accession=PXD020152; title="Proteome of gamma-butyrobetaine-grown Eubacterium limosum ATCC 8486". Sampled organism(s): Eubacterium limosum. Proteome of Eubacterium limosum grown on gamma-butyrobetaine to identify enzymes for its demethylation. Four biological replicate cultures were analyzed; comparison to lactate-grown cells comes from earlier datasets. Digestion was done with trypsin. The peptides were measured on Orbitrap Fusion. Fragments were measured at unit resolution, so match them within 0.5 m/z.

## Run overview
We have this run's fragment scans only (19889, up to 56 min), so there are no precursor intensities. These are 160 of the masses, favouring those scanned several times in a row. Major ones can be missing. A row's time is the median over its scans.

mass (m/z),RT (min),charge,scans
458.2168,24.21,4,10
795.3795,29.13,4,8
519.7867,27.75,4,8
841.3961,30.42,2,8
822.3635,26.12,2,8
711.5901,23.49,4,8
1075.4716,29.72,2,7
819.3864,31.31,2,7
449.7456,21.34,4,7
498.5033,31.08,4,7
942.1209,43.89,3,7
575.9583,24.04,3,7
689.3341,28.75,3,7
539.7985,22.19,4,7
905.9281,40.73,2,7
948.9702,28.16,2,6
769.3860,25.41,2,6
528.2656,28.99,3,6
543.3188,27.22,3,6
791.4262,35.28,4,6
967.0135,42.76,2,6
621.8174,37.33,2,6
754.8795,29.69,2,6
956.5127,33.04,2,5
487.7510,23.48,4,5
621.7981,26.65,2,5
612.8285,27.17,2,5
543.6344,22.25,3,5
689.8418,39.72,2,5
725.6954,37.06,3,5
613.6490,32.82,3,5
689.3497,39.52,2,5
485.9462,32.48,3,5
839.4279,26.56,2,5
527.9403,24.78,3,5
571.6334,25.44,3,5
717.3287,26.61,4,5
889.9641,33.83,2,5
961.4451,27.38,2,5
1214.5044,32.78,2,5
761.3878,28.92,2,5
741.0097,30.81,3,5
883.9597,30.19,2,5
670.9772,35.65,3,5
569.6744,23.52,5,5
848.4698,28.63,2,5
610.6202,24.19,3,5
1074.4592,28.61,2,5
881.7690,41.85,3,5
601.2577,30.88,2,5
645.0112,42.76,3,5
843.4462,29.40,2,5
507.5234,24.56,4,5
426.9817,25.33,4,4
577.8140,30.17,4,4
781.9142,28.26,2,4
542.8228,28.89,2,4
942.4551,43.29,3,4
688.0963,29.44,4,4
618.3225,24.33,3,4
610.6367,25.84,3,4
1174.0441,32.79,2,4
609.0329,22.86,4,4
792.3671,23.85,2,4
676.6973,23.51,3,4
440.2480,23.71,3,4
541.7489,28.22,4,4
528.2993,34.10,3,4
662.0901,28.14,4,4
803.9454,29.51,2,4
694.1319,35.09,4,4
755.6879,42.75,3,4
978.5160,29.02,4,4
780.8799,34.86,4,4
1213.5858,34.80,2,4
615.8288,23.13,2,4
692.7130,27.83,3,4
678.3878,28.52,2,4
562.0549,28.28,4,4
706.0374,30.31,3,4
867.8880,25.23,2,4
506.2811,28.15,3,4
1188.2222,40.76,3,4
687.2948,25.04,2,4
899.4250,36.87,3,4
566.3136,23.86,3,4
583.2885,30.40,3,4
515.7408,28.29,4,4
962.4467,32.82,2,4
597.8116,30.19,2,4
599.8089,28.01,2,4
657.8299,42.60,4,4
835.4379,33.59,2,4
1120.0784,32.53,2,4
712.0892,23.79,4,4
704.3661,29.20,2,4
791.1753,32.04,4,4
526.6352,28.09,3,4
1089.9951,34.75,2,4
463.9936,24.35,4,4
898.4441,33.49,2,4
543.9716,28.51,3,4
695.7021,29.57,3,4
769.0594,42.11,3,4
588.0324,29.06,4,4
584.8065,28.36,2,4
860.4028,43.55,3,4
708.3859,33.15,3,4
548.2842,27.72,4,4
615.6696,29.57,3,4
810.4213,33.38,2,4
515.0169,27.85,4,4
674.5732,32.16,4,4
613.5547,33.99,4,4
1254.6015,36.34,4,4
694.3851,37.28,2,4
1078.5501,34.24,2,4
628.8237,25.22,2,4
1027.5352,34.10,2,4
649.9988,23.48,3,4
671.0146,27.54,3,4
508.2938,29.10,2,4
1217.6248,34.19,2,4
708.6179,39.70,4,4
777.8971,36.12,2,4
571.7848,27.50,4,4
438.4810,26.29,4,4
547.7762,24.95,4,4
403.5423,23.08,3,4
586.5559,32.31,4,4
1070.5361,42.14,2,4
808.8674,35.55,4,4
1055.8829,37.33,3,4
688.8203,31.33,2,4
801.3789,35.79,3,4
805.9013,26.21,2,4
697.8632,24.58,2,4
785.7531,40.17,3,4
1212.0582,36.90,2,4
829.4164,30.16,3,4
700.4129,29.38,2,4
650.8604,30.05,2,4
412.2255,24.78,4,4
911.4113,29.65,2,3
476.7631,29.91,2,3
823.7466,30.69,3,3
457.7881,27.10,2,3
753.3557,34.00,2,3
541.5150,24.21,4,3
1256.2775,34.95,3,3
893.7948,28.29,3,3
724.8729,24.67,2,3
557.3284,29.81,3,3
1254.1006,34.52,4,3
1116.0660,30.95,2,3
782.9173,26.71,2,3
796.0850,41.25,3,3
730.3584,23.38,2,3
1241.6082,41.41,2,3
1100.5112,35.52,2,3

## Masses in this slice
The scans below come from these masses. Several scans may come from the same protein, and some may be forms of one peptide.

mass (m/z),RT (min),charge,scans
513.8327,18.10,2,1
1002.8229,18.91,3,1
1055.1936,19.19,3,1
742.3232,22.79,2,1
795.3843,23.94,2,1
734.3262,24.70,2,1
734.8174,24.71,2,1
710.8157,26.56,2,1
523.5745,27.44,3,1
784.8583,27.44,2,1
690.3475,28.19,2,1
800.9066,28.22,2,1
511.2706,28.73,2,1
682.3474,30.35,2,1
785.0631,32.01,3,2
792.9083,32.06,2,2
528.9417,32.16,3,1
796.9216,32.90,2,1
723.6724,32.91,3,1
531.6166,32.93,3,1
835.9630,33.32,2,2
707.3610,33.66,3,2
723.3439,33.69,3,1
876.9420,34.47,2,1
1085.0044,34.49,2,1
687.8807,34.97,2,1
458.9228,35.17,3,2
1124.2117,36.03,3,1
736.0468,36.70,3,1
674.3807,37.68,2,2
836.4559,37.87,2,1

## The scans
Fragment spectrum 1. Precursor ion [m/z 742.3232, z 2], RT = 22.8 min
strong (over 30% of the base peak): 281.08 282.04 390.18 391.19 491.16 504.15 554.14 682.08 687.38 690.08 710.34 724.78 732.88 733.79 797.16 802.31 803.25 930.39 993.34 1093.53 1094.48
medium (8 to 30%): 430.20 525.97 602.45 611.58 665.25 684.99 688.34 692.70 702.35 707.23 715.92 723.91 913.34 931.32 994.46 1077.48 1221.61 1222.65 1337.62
Proposed sequence: DM[+15.9949]QYQDPVTNEK [99%]
Peak identities: 390.18 (y3); 491.16 (y4); 687.38 (y6); 802.31 (y7); 930.39 (y8); 1093.53 (y9); 1221.61 (y10); 611.58 (y10 2+); 684.99 (y11 2+); 554.14 (b4); 682.08 (b5); 797.16 (b6); 993.34 (b8); 1094.48 (b9); 1337.62 (b11); 913.34 (y8-NH3); 602.45 (y10-H2O 2+); 665.25 (b5-NH3); 1077.48 (b9-NH3); 525.97 (a4); 732.88 (precursor-H2O 2+); 688.34 (y6 13C); 803.25 (y7 13C); 931.32 (y8 13C); 994.46 (b8 13C); 1222.65 (y10 13C)

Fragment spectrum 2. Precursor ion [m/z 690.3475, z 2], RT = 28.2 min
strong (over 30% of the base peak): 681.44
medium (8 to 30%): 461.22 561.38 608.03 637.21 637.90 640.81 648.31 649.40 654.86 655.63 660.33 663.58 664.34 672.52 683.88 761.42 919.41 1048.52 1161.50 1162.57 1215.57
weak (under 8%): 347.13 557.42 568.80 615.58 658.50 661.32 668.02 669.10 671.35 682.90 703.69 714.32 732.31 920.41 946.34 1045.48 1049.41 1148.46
Proposed sequence: AM[+15.9949]LEGTLSTLDGR [99%]
Peak identities: 347.13 (y3); 561.38 (y5); 648.31 (y6); 761.42 (y7); 919.41 (y9); 1048.52 (y10); 1161.50 (y11); 654.86 (y12 2+); 461.22 (b4); 732.31 (b7); 920.41 (b9); 1148.46 (b11); 714.32 (b7-H2O); 681.44 (precursor-H2O 2+); 649.40 (y6 13C); 1049.41 (y10 13C); 1162.57 (y11 13C)

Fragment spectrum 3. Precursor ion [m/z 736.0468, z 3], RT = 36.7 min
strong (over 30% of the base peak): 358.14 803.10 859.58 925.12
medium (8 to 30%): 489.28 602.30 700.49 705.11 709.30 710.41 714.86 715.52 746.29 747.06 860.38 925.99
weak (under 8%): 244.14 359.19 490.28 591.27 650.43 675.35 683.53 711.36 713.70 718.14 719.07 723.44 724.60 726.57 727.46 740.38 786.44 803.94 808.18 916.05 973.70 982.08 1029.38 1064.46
Proposed sequence: FVQESPYNVGLDAAILMNPK [90%]
Peak identities: 244.14 (y2); 358.14 (y3); 489.28 (y4); 602.30 (y5); 715.52 (y6); 786.44 (y7); 591.27 (b5); 1064.46 (b9); 675.35 (b12 2+); 746.29 (b14 2+); 803.10 (b15 2+); 859.58 (b16 2+); 925.12 (b17 2+); 982.08 (b18 2+); 916.05 (b17-H2O 2+); 359.19 (y3 13C); 490.28 (y4 13C)

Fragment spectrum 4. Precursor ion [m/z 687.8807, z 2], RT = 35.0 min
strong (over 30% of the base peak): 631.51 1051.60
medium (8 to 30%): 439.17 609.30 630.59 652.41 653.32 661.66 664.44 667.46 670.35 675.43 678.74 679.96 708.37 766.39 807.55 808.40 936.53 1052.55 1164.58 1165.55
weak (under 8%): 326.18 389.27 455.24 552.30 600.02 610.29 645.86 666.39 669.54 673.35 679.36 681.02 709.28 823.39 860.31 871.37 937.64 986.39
Proposed sequence: LPIDEVVGYIEK [99%]
Peak identities: 389.27 (y3); 552.30 (y4); 609.30 (y5); 708.37 (y6); 807.55 (y7); 936.53 (y8); 1051.60 (y9); 1164.58 (y10); 631.51 (y11 2+); 439.17 (b4); 667.46 (b6); 766.39 (b7); 823.39 (b8); 986.39 (b9); 678.74 (precursor-H2O 2+); 610.29 (y5 13C); 709.28 (y6 13C); 808.40 (y7 13C); 937.64 (y8 13C); 1052.55 (y9 13C); 1165.55 (y10 13C)

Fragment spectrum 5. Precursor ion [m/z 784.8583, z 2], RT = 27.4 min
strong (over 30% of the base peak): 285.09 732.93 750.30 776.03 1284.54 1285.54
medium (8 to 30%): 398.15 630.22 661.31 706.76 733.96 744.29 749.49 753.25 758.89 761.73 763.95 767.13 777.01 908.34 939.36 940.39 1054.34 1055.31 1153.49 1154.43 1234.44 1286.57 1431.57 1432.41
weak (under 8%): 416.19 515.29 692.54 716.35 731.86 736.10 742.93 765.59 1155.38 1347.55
Proposed sequence: HFMVDYDEAGSIGK [99%]
Peak identities: 661.31 (y7); 939.36 (y9); 1054.34 (y10); 1153.49 (y11); 1284.54 (y12); 1431.57 (y13); 716.35 (y13 2+); 285.09 (b2); 416.19 (b3); 630.22 (b5); 908.34 (b7); 398.15 (b3-H2O); 1234.44 (b11-H2O); 1347.55 (b12-H2O); 776.03 (precursor-H2O 2+); 940.39 (y9 13C); 1055.31 (y10 13C); 1154.43 (y11 13C); 1285.54 (y12 13C); 1432.41 (y13 13C)

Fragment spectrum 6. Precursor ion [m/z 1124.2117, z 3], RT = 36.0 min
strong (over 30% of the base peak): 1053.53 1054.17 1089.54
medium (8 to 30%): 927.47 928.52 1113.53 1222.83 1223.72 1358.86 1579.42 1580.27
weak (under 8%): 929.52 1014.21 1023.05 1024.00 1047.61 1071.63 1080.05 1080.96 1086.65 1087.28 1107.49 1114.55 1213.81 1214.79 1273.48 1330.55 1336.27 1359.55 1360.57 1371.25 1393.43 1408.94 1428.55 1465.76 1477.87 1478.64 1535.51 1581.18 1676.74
Proposed sequence: NVPMNVGGGPLYGHSTLGEDYVWPELAVN[+0.9840]GAR [65%]
Peak identities: 927.47 (y9); 1113.53 (y10); 1358.86 (y26 2+); 1579.42 (y30 2+); 1053.53 (y30 3+); 1080.05 (b21 2+); 1222.83 (b23 2+); 928.52 (y9 13C); 1114.55 (y10 13C)

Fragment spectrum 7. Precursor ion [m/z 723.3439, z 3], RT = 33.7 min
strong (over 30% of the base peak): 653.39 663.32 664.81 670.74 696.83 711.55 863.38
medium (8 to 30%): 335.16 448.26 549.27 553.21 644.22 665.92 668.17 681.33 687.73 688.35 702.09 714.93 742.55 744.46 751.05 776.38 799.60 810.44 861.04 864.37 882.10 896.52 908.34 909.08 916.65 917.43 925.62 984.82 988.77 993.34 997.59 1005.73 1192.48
Proposed sequence: SAC[+57.0215]SFDPEVAQLSINTIC[+57.0215]R [99%]
Peak identities: 335.16 (y2); 448.26 (y3); 549.27 (y4); 663.32 (y5); 776.38 (y6); 863.38 (y7); 751.05 (y13 2+); 882.10 (y15 2+); 925.62 (y16 2+); 1005.73 (y17 2+); 553.21 (b5); 668.17 (b6); 993.34 (b9); 1192.48 (b11); 653.39 (b12 2+); 696.83 (b13 2+); 810.44 (b15 2+); 861.04 (b16 2+); 997.59 (b18 2+); 744.46 (b14-H2O 2+); 864.37 (y7 13C)

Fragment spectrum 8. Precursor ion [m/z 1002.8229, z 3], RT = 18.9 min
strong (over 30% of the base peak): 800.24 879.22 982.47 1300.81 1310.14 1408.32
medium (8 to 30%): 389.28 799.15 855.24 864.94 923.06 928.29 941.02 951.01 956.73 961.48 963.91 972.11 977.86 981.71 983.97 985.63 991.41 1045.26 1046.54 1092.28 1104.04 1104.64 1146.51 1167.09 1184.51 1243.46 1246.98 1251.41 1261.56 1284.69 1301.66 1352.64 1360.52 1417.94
Proposed sequence: RQDEIGTPIC[+57.0215]ITVDFDTQEDNAVTLR [90%]
Peak identities: 389.28 (y3); 1146.51 (y10); 1261.56 (y11); 1408.32 (y12); 1104.04 (y19 2+); 800.24 (b7); 981.71 (b17 2+); 1360.52 (b24 2+); 1243.46 (y11-H2O); 1046.54 (y18-H2O 2+); 1352.64 (y24-H2O 2+); 879.22 (b8-H2O); 1300.81 (b23-H2O 2+); 982.47 (a9); 1045.26 (y9 or b18 2+)

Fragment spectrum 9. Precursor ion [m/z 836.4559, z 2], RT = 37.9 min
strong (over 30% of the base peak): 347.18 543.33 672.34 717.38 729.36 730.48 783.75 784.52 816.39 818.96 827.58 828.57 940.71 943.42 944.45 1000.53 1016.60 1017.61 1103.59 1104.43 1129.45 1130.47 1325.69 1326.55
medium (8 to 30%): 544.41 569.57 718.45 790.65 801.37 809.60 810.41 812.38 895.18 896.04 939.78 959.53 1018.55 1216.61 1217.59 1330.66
Proposed sequence: N[+0.9840]AGVLLSGMVGEPVSIK [85%]
Peak identities: 347.18 (y3); 543.33 (y5); 672.34 (y6); 729.36 (y7); 828.57 (y8); 959.53 (y9); 1016.60 (y10); 1103.59 (y11); 1216.61 (y12); 943.42 (b10); 1000.53 (b11); 1129.45 (b12); 1325.69 (b14); 827.58 (precursor-H2O 2+); 544.41 (y5 13C); 730.48 (y7 13C); 944.45 (b10 13C); 1017.61 (y10 13C); 1217.59 (y12 13C); 1326.55 (b14 13C)

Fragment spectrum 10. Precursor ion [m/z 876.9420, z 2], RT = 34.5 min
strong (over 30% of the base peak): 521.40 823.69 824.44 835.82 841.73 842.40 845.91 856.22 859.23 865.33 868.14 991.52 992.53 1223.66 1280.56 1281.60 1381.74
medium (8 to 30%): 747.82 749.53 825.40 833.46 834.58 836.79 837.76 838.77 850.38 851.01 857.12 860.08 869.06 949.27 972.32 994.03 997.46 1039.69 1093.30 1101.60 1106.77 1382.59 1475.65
Proposed sequence: EELTGPEYAELFINK [99%]
Peak identities: 521.40 (y4); 834.58 (y7); 997.46 (y8); 1223.66 (y10); 1280.56 (y11); 1381.74 (y12); 747.82 (y13 2+); 972.32 (b9-H2O); 1101.60 (b10-H2O); 868.14 (precursor-H2O 2+); 1382.59 (y12 13C)

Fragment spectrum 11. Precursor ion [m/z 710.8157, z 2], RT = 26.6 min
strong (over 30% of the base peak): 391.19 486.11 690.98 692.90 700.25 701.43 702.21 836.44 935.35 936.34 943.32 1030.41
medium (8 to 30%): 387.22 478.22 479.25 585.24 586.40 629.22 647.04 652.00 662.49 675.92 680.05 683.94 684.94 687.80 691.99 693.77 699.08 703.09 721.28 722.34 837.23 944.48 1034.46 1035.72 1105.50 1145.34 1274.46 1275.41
Proposed sequence: GEEAVVDGWSN[+0.9840]EK [98%]
Peak identities: 391.19 (y3); 478.22 (y4); 721.28 (y6); 836.44 (y7); 935.35 (y8); 1034.46 (y9); 1105.50 (y10); 387.22 (b4); 486.11 (b5); 585.24 (b6); 700.25 (b7); 943.32 (b9); 1030.41 (b10); 1145.34 (b11); 1274.46 (b12); 701.43 (precursor-H2O 2+); 479.25 (y4 13C); 722.34 (y6 13C); 936.34 (y8 13C); 944.48 (b9 13C); 1275.41 (b12 13C)

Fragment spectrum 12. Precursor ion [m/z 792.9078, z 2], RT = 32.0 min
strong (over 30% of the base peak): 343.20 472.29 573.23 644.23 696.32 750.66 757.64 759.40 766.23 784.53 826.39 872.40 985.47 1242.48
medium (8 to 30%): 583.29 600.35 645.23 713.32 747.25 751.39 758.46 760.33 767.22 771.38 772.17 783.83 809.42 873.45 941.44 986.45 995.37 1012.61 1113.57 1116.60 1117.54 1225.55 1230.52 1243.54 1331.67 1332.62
Proposed sequence: GPVTNMLIDATEPAR [99%]
Peak identities: 343.20 (y3); 472.29 (y4); 573.23 (y5); 644.23 (y6); 759.40 (y7); 872.40 (y8); 985.47 (y9); 1116.60 (y10); 1230.52 (y11); 1331.67 (y12); 600.35 (b6); 713.32 (b7); 826.39 (b8); 941.44 (b9); 1012.61 (b10); 1113.57 (b11); 1242.48 (b12); 583.29 (b6-NH3); 696.32 (b7-NH3); 809.42 (b8-NH3); 995.37 (b10-NH3); 1225.55 (b12-NH3); 783.83 (precursor-H2O 2+); 645.23 (y6 13C); 760.33 (y7 13C); 873.45 (y8 13C); 986.45 (y9 13C); 1117.54 (y10 13C); 1243.54 (b12 13C); 1332.62 (y12 13C)

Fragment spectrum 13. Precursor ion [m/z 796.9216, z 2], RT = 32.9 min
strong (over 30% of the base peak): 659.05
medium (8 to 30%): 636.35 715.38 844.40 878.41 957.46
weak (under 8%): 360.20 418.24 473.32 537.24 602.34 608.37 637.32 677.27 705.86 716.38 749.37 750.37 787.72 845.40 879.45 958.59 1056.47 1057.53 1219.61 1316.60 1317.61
Proposed sequence: YLPYVIEPSLGADR [99%]
Peak identities: 418.24 (y4); 715.38 (y7); 844.40 (y8); 957.46 (y9); 1056.47 (y10); 1219.61 (y11); 1316.60 (y12); 659.05 (y12 2+); 537.24 (b4); 636.35 (b5); 749.37 (b6); 878.41 (b7); 637.32 (b5 13C); 716.38 (y7 13C); 750.37 (b6 13C); 845.40 (y8 13C); 879.45 (b7 13C); 958.59 (y9 13C); 1057.53 (y10 13C); 1317.61 (y12 13C)

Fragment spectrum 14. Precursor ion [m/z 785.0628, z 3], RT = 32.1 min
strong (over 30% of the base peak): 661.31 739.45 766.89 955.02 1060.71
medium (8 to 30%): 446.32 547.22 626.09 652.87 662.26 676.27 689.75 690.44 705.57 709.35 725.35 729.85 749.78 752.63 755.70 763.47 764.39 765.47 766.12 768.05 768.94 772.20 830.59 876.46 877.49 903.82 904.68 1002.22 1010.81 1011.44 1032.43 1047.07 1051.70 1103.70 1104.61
Proposed sequence: RAEYAC[+57.0215]EQLEAGVSLETIVSK [90%]
Peak identities: 446.32 (y4); 547.22 (y5); 676.27 (y6); 876.46 (y8); 1032.43 (y10); 1103.70 (y11); 626.09 (b10 2+); 661.31 (b11 2+); 689.75 (b12 2+); 739.45 (b13 2+); 903.82 (b16 2+); 1010.81 (b18 2+); 1060.71 (b19 2+); 877.49 (y8 13C)

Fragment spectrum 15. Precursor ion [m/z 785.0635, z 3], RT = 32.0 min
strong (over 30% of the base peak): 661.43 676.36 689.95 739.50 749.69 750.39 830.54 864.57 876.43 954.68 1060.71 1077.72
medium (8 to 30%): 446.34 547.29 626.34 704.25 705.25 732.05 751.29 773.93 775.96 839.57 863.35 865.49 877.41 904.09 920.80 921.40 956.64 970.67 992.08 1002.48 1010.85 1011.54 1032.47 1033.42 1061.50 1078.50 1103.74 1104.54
The same precursor as scan 14 and at about the same time. Recurring here: that scan's b16 2+, b18 2+, b19 2+, y4, y5, y6, y8 and y10.
Proposed sequence: RAEYAC[+57.0215]EQLEAGVSLETIVSK [99%]
Peak identities: 446.34 (y4); 547.29 (y5); 676.36 (y6); 876.43 (y8); 1032.47 (y10); 661.43 (b11 2+); 689.95 (b12 2+); 739.50 (b13 2+); 839.57 (b15 2+); 904.09 (b16 2+); 954.68 (b17 2+); 1010.85 (b18 2+); 1060.71 (b19 2+); 863.35 (b7-NH3); 773.93 (b14-H2O 2+); 830.54 (b15-H2O 2+); 877.41 (y8 13C); 1033.42 (y10 13C)

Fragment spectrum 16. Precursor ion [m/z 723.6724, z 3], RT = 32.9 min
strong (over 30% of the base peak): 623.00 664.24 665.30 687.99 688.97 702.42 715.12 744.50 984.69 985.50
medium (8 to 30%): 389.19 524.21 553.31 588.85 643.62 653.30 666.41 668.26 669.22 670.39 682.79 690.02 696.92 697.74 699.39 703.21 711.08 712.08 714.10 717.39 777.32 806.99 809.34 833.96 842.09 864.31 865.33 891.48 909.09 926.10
Relative to scan 7, this peptide measures about 0.99 Da heavier. Recurring here: scan 7's b6, b12 2+, b13 2+ and y16 2+.
Proposed sequence: SAC[+57.0215]SFDPEVAQLSIN[+0.9840]TIC[+57.0215]R [85%]
Peak identities: 664.24 (y5); 777.32 (y6); 864.31 (y7); 588.85 (y10 2+); 809.34 (y14 2+); 926.10 (y16 2+); 668.26 (b6); 653.30 (b12 2+); 696.92 (b13 2+); 687.99 (b13-H2O 2+); 744.50 (b14-H2O 2+); 909.09 (b17-H2O 2+); 553.31 (y9 2+ or b5); 865.33 (y7 13C)

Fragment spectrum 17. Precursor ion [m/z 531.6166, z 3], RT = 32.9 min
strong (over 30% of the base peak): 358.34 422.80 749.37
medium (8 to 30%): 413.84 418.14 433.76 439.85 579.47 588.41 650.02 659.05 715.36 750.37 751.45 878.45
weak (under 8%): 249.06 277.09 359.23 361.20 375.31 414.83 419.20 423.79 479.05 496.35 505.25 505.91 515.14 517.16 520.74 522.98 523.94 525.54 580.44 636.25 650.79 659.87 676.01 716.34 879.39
Same neutral mass as scan 13, at another charge and at about the same time. Shared peaks include scan 13's b5, b6, b7, y4 and y12 2+.
Proposed sequence: YLPYVIEPSLGADR [90%]
Peak identities: 361.20 (y3); 418.14 (y4); 358.34 (y7 2+); 422.80 (y8 2+); 659.05 (y12 2+); 277.09 (b2); 636.25 (b5); 749.37 (b6); 878.45 (b7); 439.85 (b7 2+); 588.41 (b10 2+); 413.84 (y8-H2O 2+); 650.02 (y12-H2O 2+); 579.47 (b10-H2O 2+); 249.06 (a2); 715.36 (y7 or y13 2+); 419.20 (y4 13C); 750.37 (b6 13C); 879.39 (b7 13C)

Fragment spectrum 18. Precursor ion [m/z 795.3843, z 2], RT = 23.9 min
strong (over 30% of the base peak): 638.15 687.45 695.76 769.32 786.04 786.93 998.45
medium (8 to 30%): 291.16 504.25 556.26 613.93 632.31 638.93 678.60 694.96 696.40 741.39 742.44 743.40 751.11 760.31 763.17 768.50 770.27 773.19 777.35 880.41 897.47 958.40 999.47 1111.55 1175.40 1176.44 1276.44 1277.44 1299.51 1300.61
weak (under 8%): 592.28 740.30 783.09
Proposed sequence: TDFDLTQHQNVSGK [99%]
Peak identities: 291.16 (y3); 504.25 (y5); 632.31 (y6); 769.32 (y7); 897.47 (y8); 998.45 (y9); 1111.55 (y10); 556.26 (y10 2+); 613.93 (y11 2+); 687.45 (y12 2+); 592.28 (b5); 958.40 (b8); 1299.51 (b11); 880.41 (y8-NH3); 786.04 (precursor-H2O 2+); 770.27 (y7 13C); 999.47 (y9 13C); 1300.61 (b11 13C)

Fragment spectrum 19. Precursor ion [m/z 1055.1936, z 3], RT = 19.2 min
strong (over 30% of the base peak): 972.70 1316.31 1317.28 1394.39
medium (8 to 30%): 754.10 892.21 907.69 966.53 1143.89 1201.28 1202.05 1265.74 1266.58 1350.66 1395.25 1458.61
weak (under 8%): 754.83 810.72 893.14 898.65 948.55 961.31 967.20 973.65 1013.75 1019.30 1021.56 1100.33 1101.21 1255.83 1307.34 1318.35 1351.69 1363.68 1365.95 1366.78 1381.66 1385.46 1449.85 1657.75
Proposed sequence: TFQGVTEDSSSEIYLRPETAQGIFVNFK [99%]
Peak identities: 1350.66 (y12); 754.10 (y13 2+); 810.72 (y14 2+); 892.21 (y15 2+); 1100.33 (y19 2+); 1143.89 (y20 2+); 1201.28 (y21 2+); 1265.74 (y22 2+); 1316.31 (y23 2+); 1365.95 (y24 2+); 1394.39 (y25 2+); 1458.61 (y26 2+); 972.70 (y26 3+); 1381.66 (b13); 1657.75 (b15); 907.69 (b16 2+); 1255.83 (b23 2+); 1307.34 (y23-H2O 2+); 1363.68 (b13-H2O); 1351.69 (y12 13C)

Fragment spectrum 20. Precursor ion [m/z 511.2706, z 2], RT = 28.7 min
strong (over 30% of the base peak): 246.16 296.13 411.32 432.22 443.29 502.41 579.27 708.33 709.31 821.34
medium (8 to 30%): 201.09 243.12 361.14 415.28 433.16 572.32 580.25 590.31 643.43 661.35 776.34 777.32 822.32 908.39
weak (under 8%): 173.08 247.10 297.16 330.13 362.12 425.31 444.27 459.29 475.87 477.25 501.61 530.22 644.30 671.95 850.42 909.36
Proposed sequence: LSIEFADAR [99%]
Peak identities: 246.16 (y2); 361.14 (y3); 432.22 (y4); 579.27 (y5); 708.33 (y6); 821.34 (y7); 411.32 (y7 2+); 908.39 (y8); 201.09 (b2); 443.29 (b4); 590.31 (b5); 661.35 (b6); 776.34 (b7); 296.13 (b3-H2O); 425.31 (b4-H2O); 572.32 (b5-H2O); 643.43 (b6-H2O); 173.08 (a2); 415.28 (a4); 502.41 (precursor-H2O 2+); 362.12 (y3 13C); 433.16 (y4 13C); 444.27 (b4 13C); 580.25 (y5 13C); 644.30 (b6-H2O 13C); 709.31 (y6 13C); 777.32 (b7 13C); 822.32 (y7 13C); 909.36 (y8 13C)

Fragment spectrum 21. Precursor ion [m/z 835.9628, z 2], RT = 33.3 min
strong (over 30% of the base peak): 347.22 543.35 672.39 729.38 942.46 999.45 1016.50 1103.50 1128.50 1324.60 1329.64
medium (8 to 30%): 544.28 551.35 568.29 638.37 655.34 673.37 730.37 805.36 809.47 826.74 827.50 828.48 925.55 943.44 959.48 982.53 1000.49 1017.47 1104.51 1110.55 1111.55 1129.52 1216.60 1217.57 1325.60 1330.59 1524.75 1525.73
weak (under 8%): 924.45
Against scan 9, the neutral mass is about 0.99 Da lighter. The peaks in common include that scan's y5, y6, y7, y8, y9, y10, y11 and y12.
Proposed sequence: NAGVLLSGMVGEPVSIK [99%]
Peak identities: 347.22 (y3); 543.35 (y5); 672.39 (y6); 729.38 (y7); 828.48 (y8); 959.48 (y9); 1016.50 (y10); 1103.50 (y11); 1216.60 (y12); 1329.64 (y13); 568.29 (b6); 655.34 (b7); 942.46 (b10); 999.45 (b11); 1128.50 (b12); 1324.60 (b14); 1524.75 (b16); 551.35 (b6-NH3); 638.37 (b7-NH3); 924.45 (b10-H2O); 982.53 (b11-NH3); 1110.55 (b12-H2O); 1111.55 (b12-NH3); 826.74 (precursor-H2O 2+); 544.28 (y5 13C); 673.37 (y6 13C); 730.37 (y7 13C); 943.44 (b10 13C); 1000.49 (b11 13C); 1017.47 (y10 13C); 1104.51 (y11 13C); 1129.52 (b12 13C); 1217.57 (y12 13C); 1325.60 (b14 13C); 1330.59 (y13 13C); 1525.73 (b16 13C)

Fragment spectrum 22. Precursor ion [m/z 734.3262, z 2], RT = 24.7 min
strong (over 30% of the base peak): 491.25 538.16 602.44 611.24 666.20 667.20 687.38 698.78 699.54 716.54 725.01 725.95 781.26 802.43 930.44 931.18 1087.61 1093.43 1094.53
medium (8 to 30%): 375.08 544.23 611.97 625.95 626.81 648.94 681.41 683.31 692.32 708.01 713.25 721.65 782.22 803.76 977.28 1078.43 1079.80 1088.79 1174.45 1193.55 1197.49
Relative to scan 1, the neutral mass is about 15.99 Da lighter. Shared peaks include that scan's y4, y6, y7, y8, y9 and y10 2+. Moved by the same mass: that scan's b4 to 538.16, b5 to 666.20, b6 to 781.26, b8 to 977.28, b9 to 1078.43.
Proposed sequence: DMQYQDPVTNEK [99%]
Peak identities: 491.25 (y4); 687.38 (y6); 802.43 (y7); 930.44 (y8); 1093.43 (y9); 611.24 (y10 2+); 375.08 (b3); 538.16 (b4); 666.20 (b5); 781.26 (b6); 977.28 (b8); 1078.43 (b9); 1174.45 (b10-H2O); 725.01 (precursor-H2O 2+); 782.22 (b6 13C); 1094.53 (y9 13C)

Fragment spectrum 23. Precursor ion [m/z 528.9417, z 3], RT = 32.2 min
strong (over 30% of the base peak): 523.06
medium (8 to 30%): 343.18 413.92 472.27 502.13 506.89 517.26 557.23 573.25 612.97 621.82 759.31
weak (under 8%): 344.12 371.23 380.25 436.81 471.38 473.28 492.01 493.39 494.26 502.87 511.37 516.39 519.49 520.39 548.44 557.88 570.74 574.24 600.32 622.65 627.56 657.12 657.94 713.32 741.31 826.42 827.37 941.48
The same neutral mass as scan 12, in a different charge state and at about the same time. Shared peaks include scan 12's b6, b7, b8, b9, y3, y4, y5 and y7.
Proposed sequence: GPVTNMLIDATEPAR [99%]
Peak identities: 343.18 (y3); 472.27 (y4); 573.25 (y5); 759.31 (y7); 380.25 (y7 2+); 436.81 (y8 2+); 493.39 (y9 2+); 600.32 (b6); 713.32 (b7); 826.42 (b8); 413.92 (b8 2+); 941.48 (b9); 471.38 (b9 2+); 506.89 (b10 2+); 557.23 (b11 2+); 621.82 (b12 2+); 741.31 (y7-H2O); 612.97 (b12-H2O 2+); 523.06 (precursor-H2O 3+); 473.28 (y4 13C); 574.24 (y5 13C); 827.37 (b8 13C)

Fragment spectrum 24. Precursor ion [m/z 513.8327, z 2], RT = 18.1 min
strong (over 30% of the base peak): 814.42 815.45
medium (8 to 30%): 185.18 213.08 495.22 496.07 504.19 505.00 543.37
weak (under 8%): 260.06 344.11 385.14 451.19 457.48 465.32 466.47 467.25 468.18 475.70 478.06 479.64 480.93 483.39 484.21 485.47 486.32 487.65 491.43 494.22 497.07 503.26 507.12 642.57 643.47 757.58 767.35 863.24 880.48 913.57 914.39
Proposed sequence: LVGDVGLILK [99%]
Peak identities: 260.06 (y2); 486.32 (y4); 543.37 (y5); 814.42 (y8); 913.57 (y9); 213.08 (b2); 385.14 (b4); 484.21 (b5); 767.35 (b8); 880.48 (b9); 185.18 (a2); 505.00 (precursor-H2O 2+); 815.45 (y8 13C)

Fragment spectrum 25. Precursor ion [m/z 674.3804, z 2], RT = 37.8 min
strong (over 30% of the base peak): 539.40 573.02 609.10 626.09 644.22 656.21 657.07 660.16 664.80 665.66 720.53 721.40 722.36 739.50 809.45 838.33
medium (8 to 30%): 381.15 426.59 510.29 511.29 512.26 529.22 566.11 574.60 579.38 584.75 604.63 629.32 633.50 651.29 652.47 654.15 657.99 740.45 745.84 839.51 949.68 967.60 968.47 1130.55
Proposed sequence: VAALALSIVEYQA [99%]
Peak identities: 381.15 (y3); 510.29 (y4); 722.36 (y6); 809.45 (y7); 539.40 (b6); 739.50 (b8); 967.60 (b10); 1130.55 (b11); 949.68 (b10-H2O); 740.45 (b8 13C)

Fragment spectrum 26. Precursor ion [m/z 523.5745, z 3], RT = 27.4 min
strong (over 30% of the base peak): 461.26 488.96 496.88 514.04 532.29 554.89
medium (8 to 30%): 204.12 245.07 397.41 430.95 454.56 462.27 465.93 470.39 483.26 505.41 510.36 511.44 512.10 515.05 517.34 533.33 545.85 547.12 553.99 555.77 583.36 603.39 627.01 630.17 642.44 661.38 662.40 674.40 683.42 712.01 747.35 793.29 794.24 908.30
Same neutral mass as scan 5, in a different charge state and at about the same time. Recurring here: that scan's b5, b7 and y7.
Proposed sequence: HFMVDYDEAGSIGK [99%]
Peak identities: 204.12 (y2); 461.26 (y5); 532.29 (y6); 661.38 (y7); 470.39 (y9 2+); 630.17 (b5); 793.29 (b6); 397.41 (b6 2+); 908.30 (b7); 454.56 (b7 2+); 554.89 (b9 2+); 583.36 (b10 2+); 627.01 (b11 2+); 683.42 (b12 2+); 712.01 (b13 2+); 510.36 (b8-H2O 2+); 545.85 (b9-H2O 2+); 674.40 (b12-H2O 2+); 462.27 (y5 13C); 533.33 (y6 13C); 662.40 (y7 13C); 794.24 (b6 13C)

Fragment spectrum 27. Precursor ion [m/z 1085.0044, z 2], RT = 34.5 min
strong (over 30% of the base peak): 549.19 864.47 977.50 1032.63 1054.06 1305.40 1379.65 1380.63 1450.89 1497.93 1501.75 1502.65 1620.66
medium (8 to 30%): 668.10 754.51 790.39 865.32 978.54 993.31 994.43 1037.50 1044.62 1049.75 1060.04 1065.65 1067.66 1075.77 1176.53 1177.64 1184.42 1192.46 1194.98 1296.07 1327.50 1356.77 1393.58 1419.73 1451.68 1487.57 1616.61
Against scan 7, this peptide measures about 0.98 Da heavier. Recurring here: that scan's b6, b9, b11 and y4.
Proposed sequence: SAC[+57.0215]SFDPEVAQLSIN[+0.9840]TIC[+57.0215]R [85%]
Peak identities: 549.19 (y4); 864.47 (y7); 977.50 (y8); 1176.53 (y10); 1501.75 (y13); 1616.61 (y14); 668.10 (b6); 993.31 (b9); 1192.46 (b11); 1305.40 (b12); 1620.66 (b15); 1487.57 (b14-H2O); 1075.77 (precursor-H2O 2+); 865.32 (y7 13C); 978.54 (y8 13C); 994.43 (b9 13C); 1502.65 (y13 13C)

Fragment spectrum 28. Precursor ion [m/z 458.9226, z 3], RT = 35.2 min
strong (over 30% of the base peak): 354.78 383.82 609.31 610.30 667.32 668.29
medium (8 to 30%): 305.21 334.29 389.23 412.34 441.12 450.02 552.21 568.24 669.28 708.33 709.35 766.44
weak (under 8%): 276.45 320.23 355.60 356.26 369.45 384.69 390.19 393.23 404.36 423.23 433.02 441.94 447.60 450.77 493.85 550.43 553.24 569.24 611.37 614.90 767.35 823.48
The same neutral mass as scan 4, at another charge and at about the same time. Recurring here: scan 4's b6, b7, b8, y3, y4, y5 and y6.
Proposed sequence: LPIDEVVGYIEK [99%]
Peak identities: 389.23 (y3); 552.21 (y4); 609.31 (y5); 305.21 (y5 2+); 708.33 (y6); 354.78 (y6 2+); 404.36 (y7 2+); 568.24 (b5); 667.32 (b6); 334.29 (b6 2+); 766.44 (b7); 383.82 (b7 2+); 823.48 (b8); 412.34 (b8 2+); 493.85 (b9 2+); 614.90 (b11 2+); 390.19 (y3 13C); 553.24 (y4 13C); 569.24 (b5 13C); 610.30 (y5 13C); 668.29 (b6 13C); 709.35 (y6 13C); 767.35 (b7 13C)

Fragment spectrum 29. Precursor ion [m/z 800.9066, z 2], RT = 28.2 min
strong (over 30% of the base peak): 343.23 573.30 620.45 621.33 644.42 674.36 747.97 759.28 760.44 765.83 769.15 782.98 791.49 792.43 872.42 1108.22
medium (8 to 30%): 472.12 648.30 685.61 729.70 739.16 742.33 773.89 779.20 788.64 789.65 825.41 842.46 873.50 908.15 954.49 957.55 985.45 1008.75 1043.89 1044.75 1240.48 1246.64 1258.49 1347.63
Against scan 23, the neutral mass is about 16.00 Da heavier. Shared peaks include that scan's y3, y4, y5 and y7. Moved by the same mass: that scan's b8 to 842.46, b9 to 957.55.
Proposed sequence: GPVTNM[+15.9949]LIDATEPAR [99%]
Peak identities: 343.23 (y3); 472.12 (y4); 573.30 (y5); 644.42 (y6); 759.28 (y7); 872.42 (y8); 985.45 (y9); 1246.64 (y11); 1347.63 (y12); 674.36 (y12 2+); 842.46 (b8); 957.55 (b9); 1258.49 (b12); 742.33 (y7-NH3); 825.41 (b8-NH3); 1240.48 (b12-H2O); 791.49 (precursor-H2O 2+); 760.44 (y7 13C); 873.50 (y8 13C)

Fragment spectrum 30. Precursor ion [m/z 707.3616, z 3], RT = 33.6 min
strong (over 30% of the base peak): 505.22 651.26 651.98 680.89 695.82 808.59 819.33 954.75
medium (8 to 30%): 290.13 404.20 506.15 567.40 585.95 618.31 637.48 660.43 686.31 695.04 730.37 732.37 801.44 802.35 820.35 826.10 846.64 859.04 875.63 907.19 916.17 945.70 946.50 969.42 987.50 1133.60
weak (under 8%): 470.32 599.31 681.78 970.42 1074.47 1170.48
Proposed sequence: VISAVEMASVSNISNLTNDR [99%]
Peak identities: 290.13 (y2); 404.20 (y3); 505.22 (y4); 618.31 (y5); 732.37 (y6); 819.33 (y7); 1133.60 (y10); 567.40 (y10 2+); 660.43 (y12 2+); 695.82 (y13 2+); 826.10 (y15 2+); 875.63 (y16 2+); 954.75 (y18 2+); 470.32 (b5); 599.31 (b6); 730.37 (b7); 801.44 (b8); 987.50 (b10); 1074.47 (b11); 651.26 (b13 2+); 695.04 (b14 2+); 808.59 (b16 2+); 859.04 (b17 2+); 916.17 (b18 2+); 1170.48 (b12-H2O); 585.95 (b12-H2O 2+); 907.19 (b18-H2O 2+); 506.15 (y4 13C); 820.35 (y7 13C)

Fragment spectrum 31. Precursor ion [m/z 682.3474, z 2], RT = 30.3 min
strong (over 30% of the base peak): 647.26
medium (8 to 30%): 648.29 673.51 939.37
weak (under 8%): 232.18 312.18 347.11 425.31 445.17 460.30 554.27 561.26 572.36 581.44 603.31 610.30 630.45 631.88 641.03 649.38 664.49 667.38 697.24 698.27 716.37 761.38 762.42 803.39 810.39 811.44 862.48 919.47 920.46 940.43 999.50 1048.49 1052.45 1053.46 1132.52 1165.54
Against scan 2, this peptide measures about 16.00 Da lighter. Shared peaks include scan 2's y3, y5, y6, y7, y9 and y10. Shifted by that mass, divided by the ion's charge: scan 2's b4 to 445.17, b7 to 716.37, b11 to 1132.52, y12 2+ to 647.26.
Proposed sequence: AMLEGTLSTLDGR [99%]
Peak identities: 232.18 (y2); 347.11 (y3); 561.26 (y5); 648.29 (y6); 761.38 (y7); 862.48 (y8); 919.47 (y9); 1048.49 (y10); 581.44 (y11 2+); 647.26 (y12 2+); 445.17 (b4); 603.31 (b6); 716.37 (b7); 803.39 (b8); 1132.52 (b11); 999.50 (b10-H2O); 673.51 (precursor-H2O 2+); 649.38 (y6 13C); 762.42 (y7 13C); 920.46 (y9 13C)

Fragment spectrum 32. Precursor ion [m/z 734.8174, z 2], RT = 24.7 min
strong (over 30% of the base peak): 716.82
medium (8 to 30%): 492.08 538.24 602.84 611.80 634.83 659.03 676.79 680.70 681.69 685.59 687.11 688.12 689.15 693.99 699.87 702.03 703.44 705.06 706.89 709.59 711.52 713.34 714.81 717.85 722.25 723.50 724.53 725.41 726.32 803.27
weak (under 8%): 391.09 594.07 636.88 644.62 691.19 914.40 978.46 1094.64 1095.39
Proposed sequence: DMQYQDPVTN[+0.9840]EK [90%]
Peak identities: 391.09 (y3); 492.08 (y4); 803.27 (y7); 1094.64 (y9); 611.80 (y10 2+); 538.24 (b4); 914.40 (y8-NH3)

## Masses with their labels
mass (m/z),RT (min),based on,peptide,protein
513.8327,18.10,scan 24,LVGDVGLILK,Uncharacterized protein (A0AAC9W3M9)
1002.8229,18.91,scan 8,RQDEIGTPIC[+57.0215]ITVDFDTQEDNAVTLR,glyQS
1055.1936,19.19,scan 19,TFQGVTEDSSSEIYLRPETAQGIFVNFK,glyQS
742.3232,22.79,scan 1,DM[+15.9949]QYQDPVTNEK,glyQS
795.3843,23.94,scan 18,TDFDLTQHQNVSGK,glyQS
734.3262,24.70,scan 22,DMQYQDPVTNEK,glyQS
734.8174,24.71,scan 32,DMQYQDPVTN[+0.9840]EK,glyQS
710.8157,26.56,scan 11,GEEAVVDGWSN[+0.9840]EK,glyQS
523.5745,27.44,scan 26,HFMVDYDEAGSIGK,glyQS
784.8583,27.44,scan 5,HFMVDYDEAGSIGK,glyQS
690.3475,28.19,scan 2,AM[+15.9949]LEGTLSTLDGR,Uncharacterized protein (A0AAC9W3M9)
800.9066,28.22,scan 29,GPVTNM[+15.9949]LIDATEPAR,Uncharacterized protein (A0AAC9W3M9)
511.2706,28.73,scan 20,LSIEFADAR,Uncharacterized protein (A0AAC9W3M9)
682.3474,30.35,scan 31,AMLEGTLSTLDGR,Uncharacterized protein (A0AAC9W3M9)
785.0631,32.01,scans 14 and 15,RAEYAC[+57.0215]EQLEAGVSLETIVSK,Uncharacterized protein (A0AAC9W3M9)
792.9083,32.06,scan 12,GPVTNMLIDATEPAR,Uncharacterized protein (A0AAC9W3M9)
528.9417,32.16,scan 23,GPVTNMLIDATEPAR,Uncharacterized protein (A0AAC9W3M9)
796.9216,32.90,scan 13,YLPYVIEPSLGADR,glyQS
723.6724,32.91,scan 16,SAC[+57.0215]SFDPEVAQLSIN[+0.9840]TIC[+57.0215]R,Uncharacterized protein (A0AAC9W3M9)
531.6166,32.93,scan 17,YLPYVIEPSLGADR,glyQS
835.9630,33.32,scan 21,NAGVLLSGMVGEPVSIK,Uncharacterized protein (A0AAC9W3M9)
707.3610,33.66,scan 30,VISAVEMASVSNISNLTNDR,Uncharacterized protein (A0AAC9W3M9)
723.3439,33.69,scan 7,SAC[+57.0215]SFDPEVAQLSINTIC[+57.0215]R,Uncharacterized protein (A0AAC9W3M9)
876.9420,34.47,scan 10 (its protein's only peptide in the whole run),EELTGPEYAELFINK,FAD-dependent oxidoreductase (A0ABT5UQB9) (rests on one peptide)
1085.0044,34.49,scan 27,SAC[+57.0215]SFDPEVAQLSIN[+0.9840]TIC[+57.0215]R,Uncharacterized protein (A0AAC9W3M9)
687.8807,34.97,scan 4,LPIDEVVGYIEK,glyQS
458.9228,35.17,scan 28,LPIDEVVGYIEK,glyQS
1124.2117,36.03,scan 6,NVPMNVGGGPLYGHSTLGEDYVWPELAVN[+0.9840]GAR (uncertain),"Uncharacterized protein (A0AAC9W3M9), if the peptide is right"
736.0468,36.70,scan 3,FVQESPYNVGLDAAILMNPK,glyQS
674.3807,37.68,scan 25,VAALALSIVEYQA,Uncharacterized protein (A0AAC9W3M9)
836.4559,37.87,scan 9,N[+0.9840]AGVLLSGMVGEPVSIK,Uncharacterized protein (A0AAC9W3M9)

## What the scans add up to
- Scans 1, 3, 4, 5, 8, 11, 13, 17, 18, 19, 22, 26, 28 and 32: 9 peptides of Glycine--tRNA ligase (glyQS, A0AAC9QTM0). These scans cover residues 54-73, 112-124, 156-183, 297-336, 394-407, 411-436 and 446-457 of its 461 residues.
- Scans 2, 7, 9, 12, 14, 15, 16, 20, 21, 23, 24, 25, 27, 29, 30 and 31: 9 peptides of Uncharacterized protein (B2M23_11055, A0AAC9W3M9). These scans cover residues 9-28, 60-68, 158-170, 286-295, 364-382, 390-404, 411-431, 443-459 and 582-594 of its 594 residues. Scan 6 may belong here too.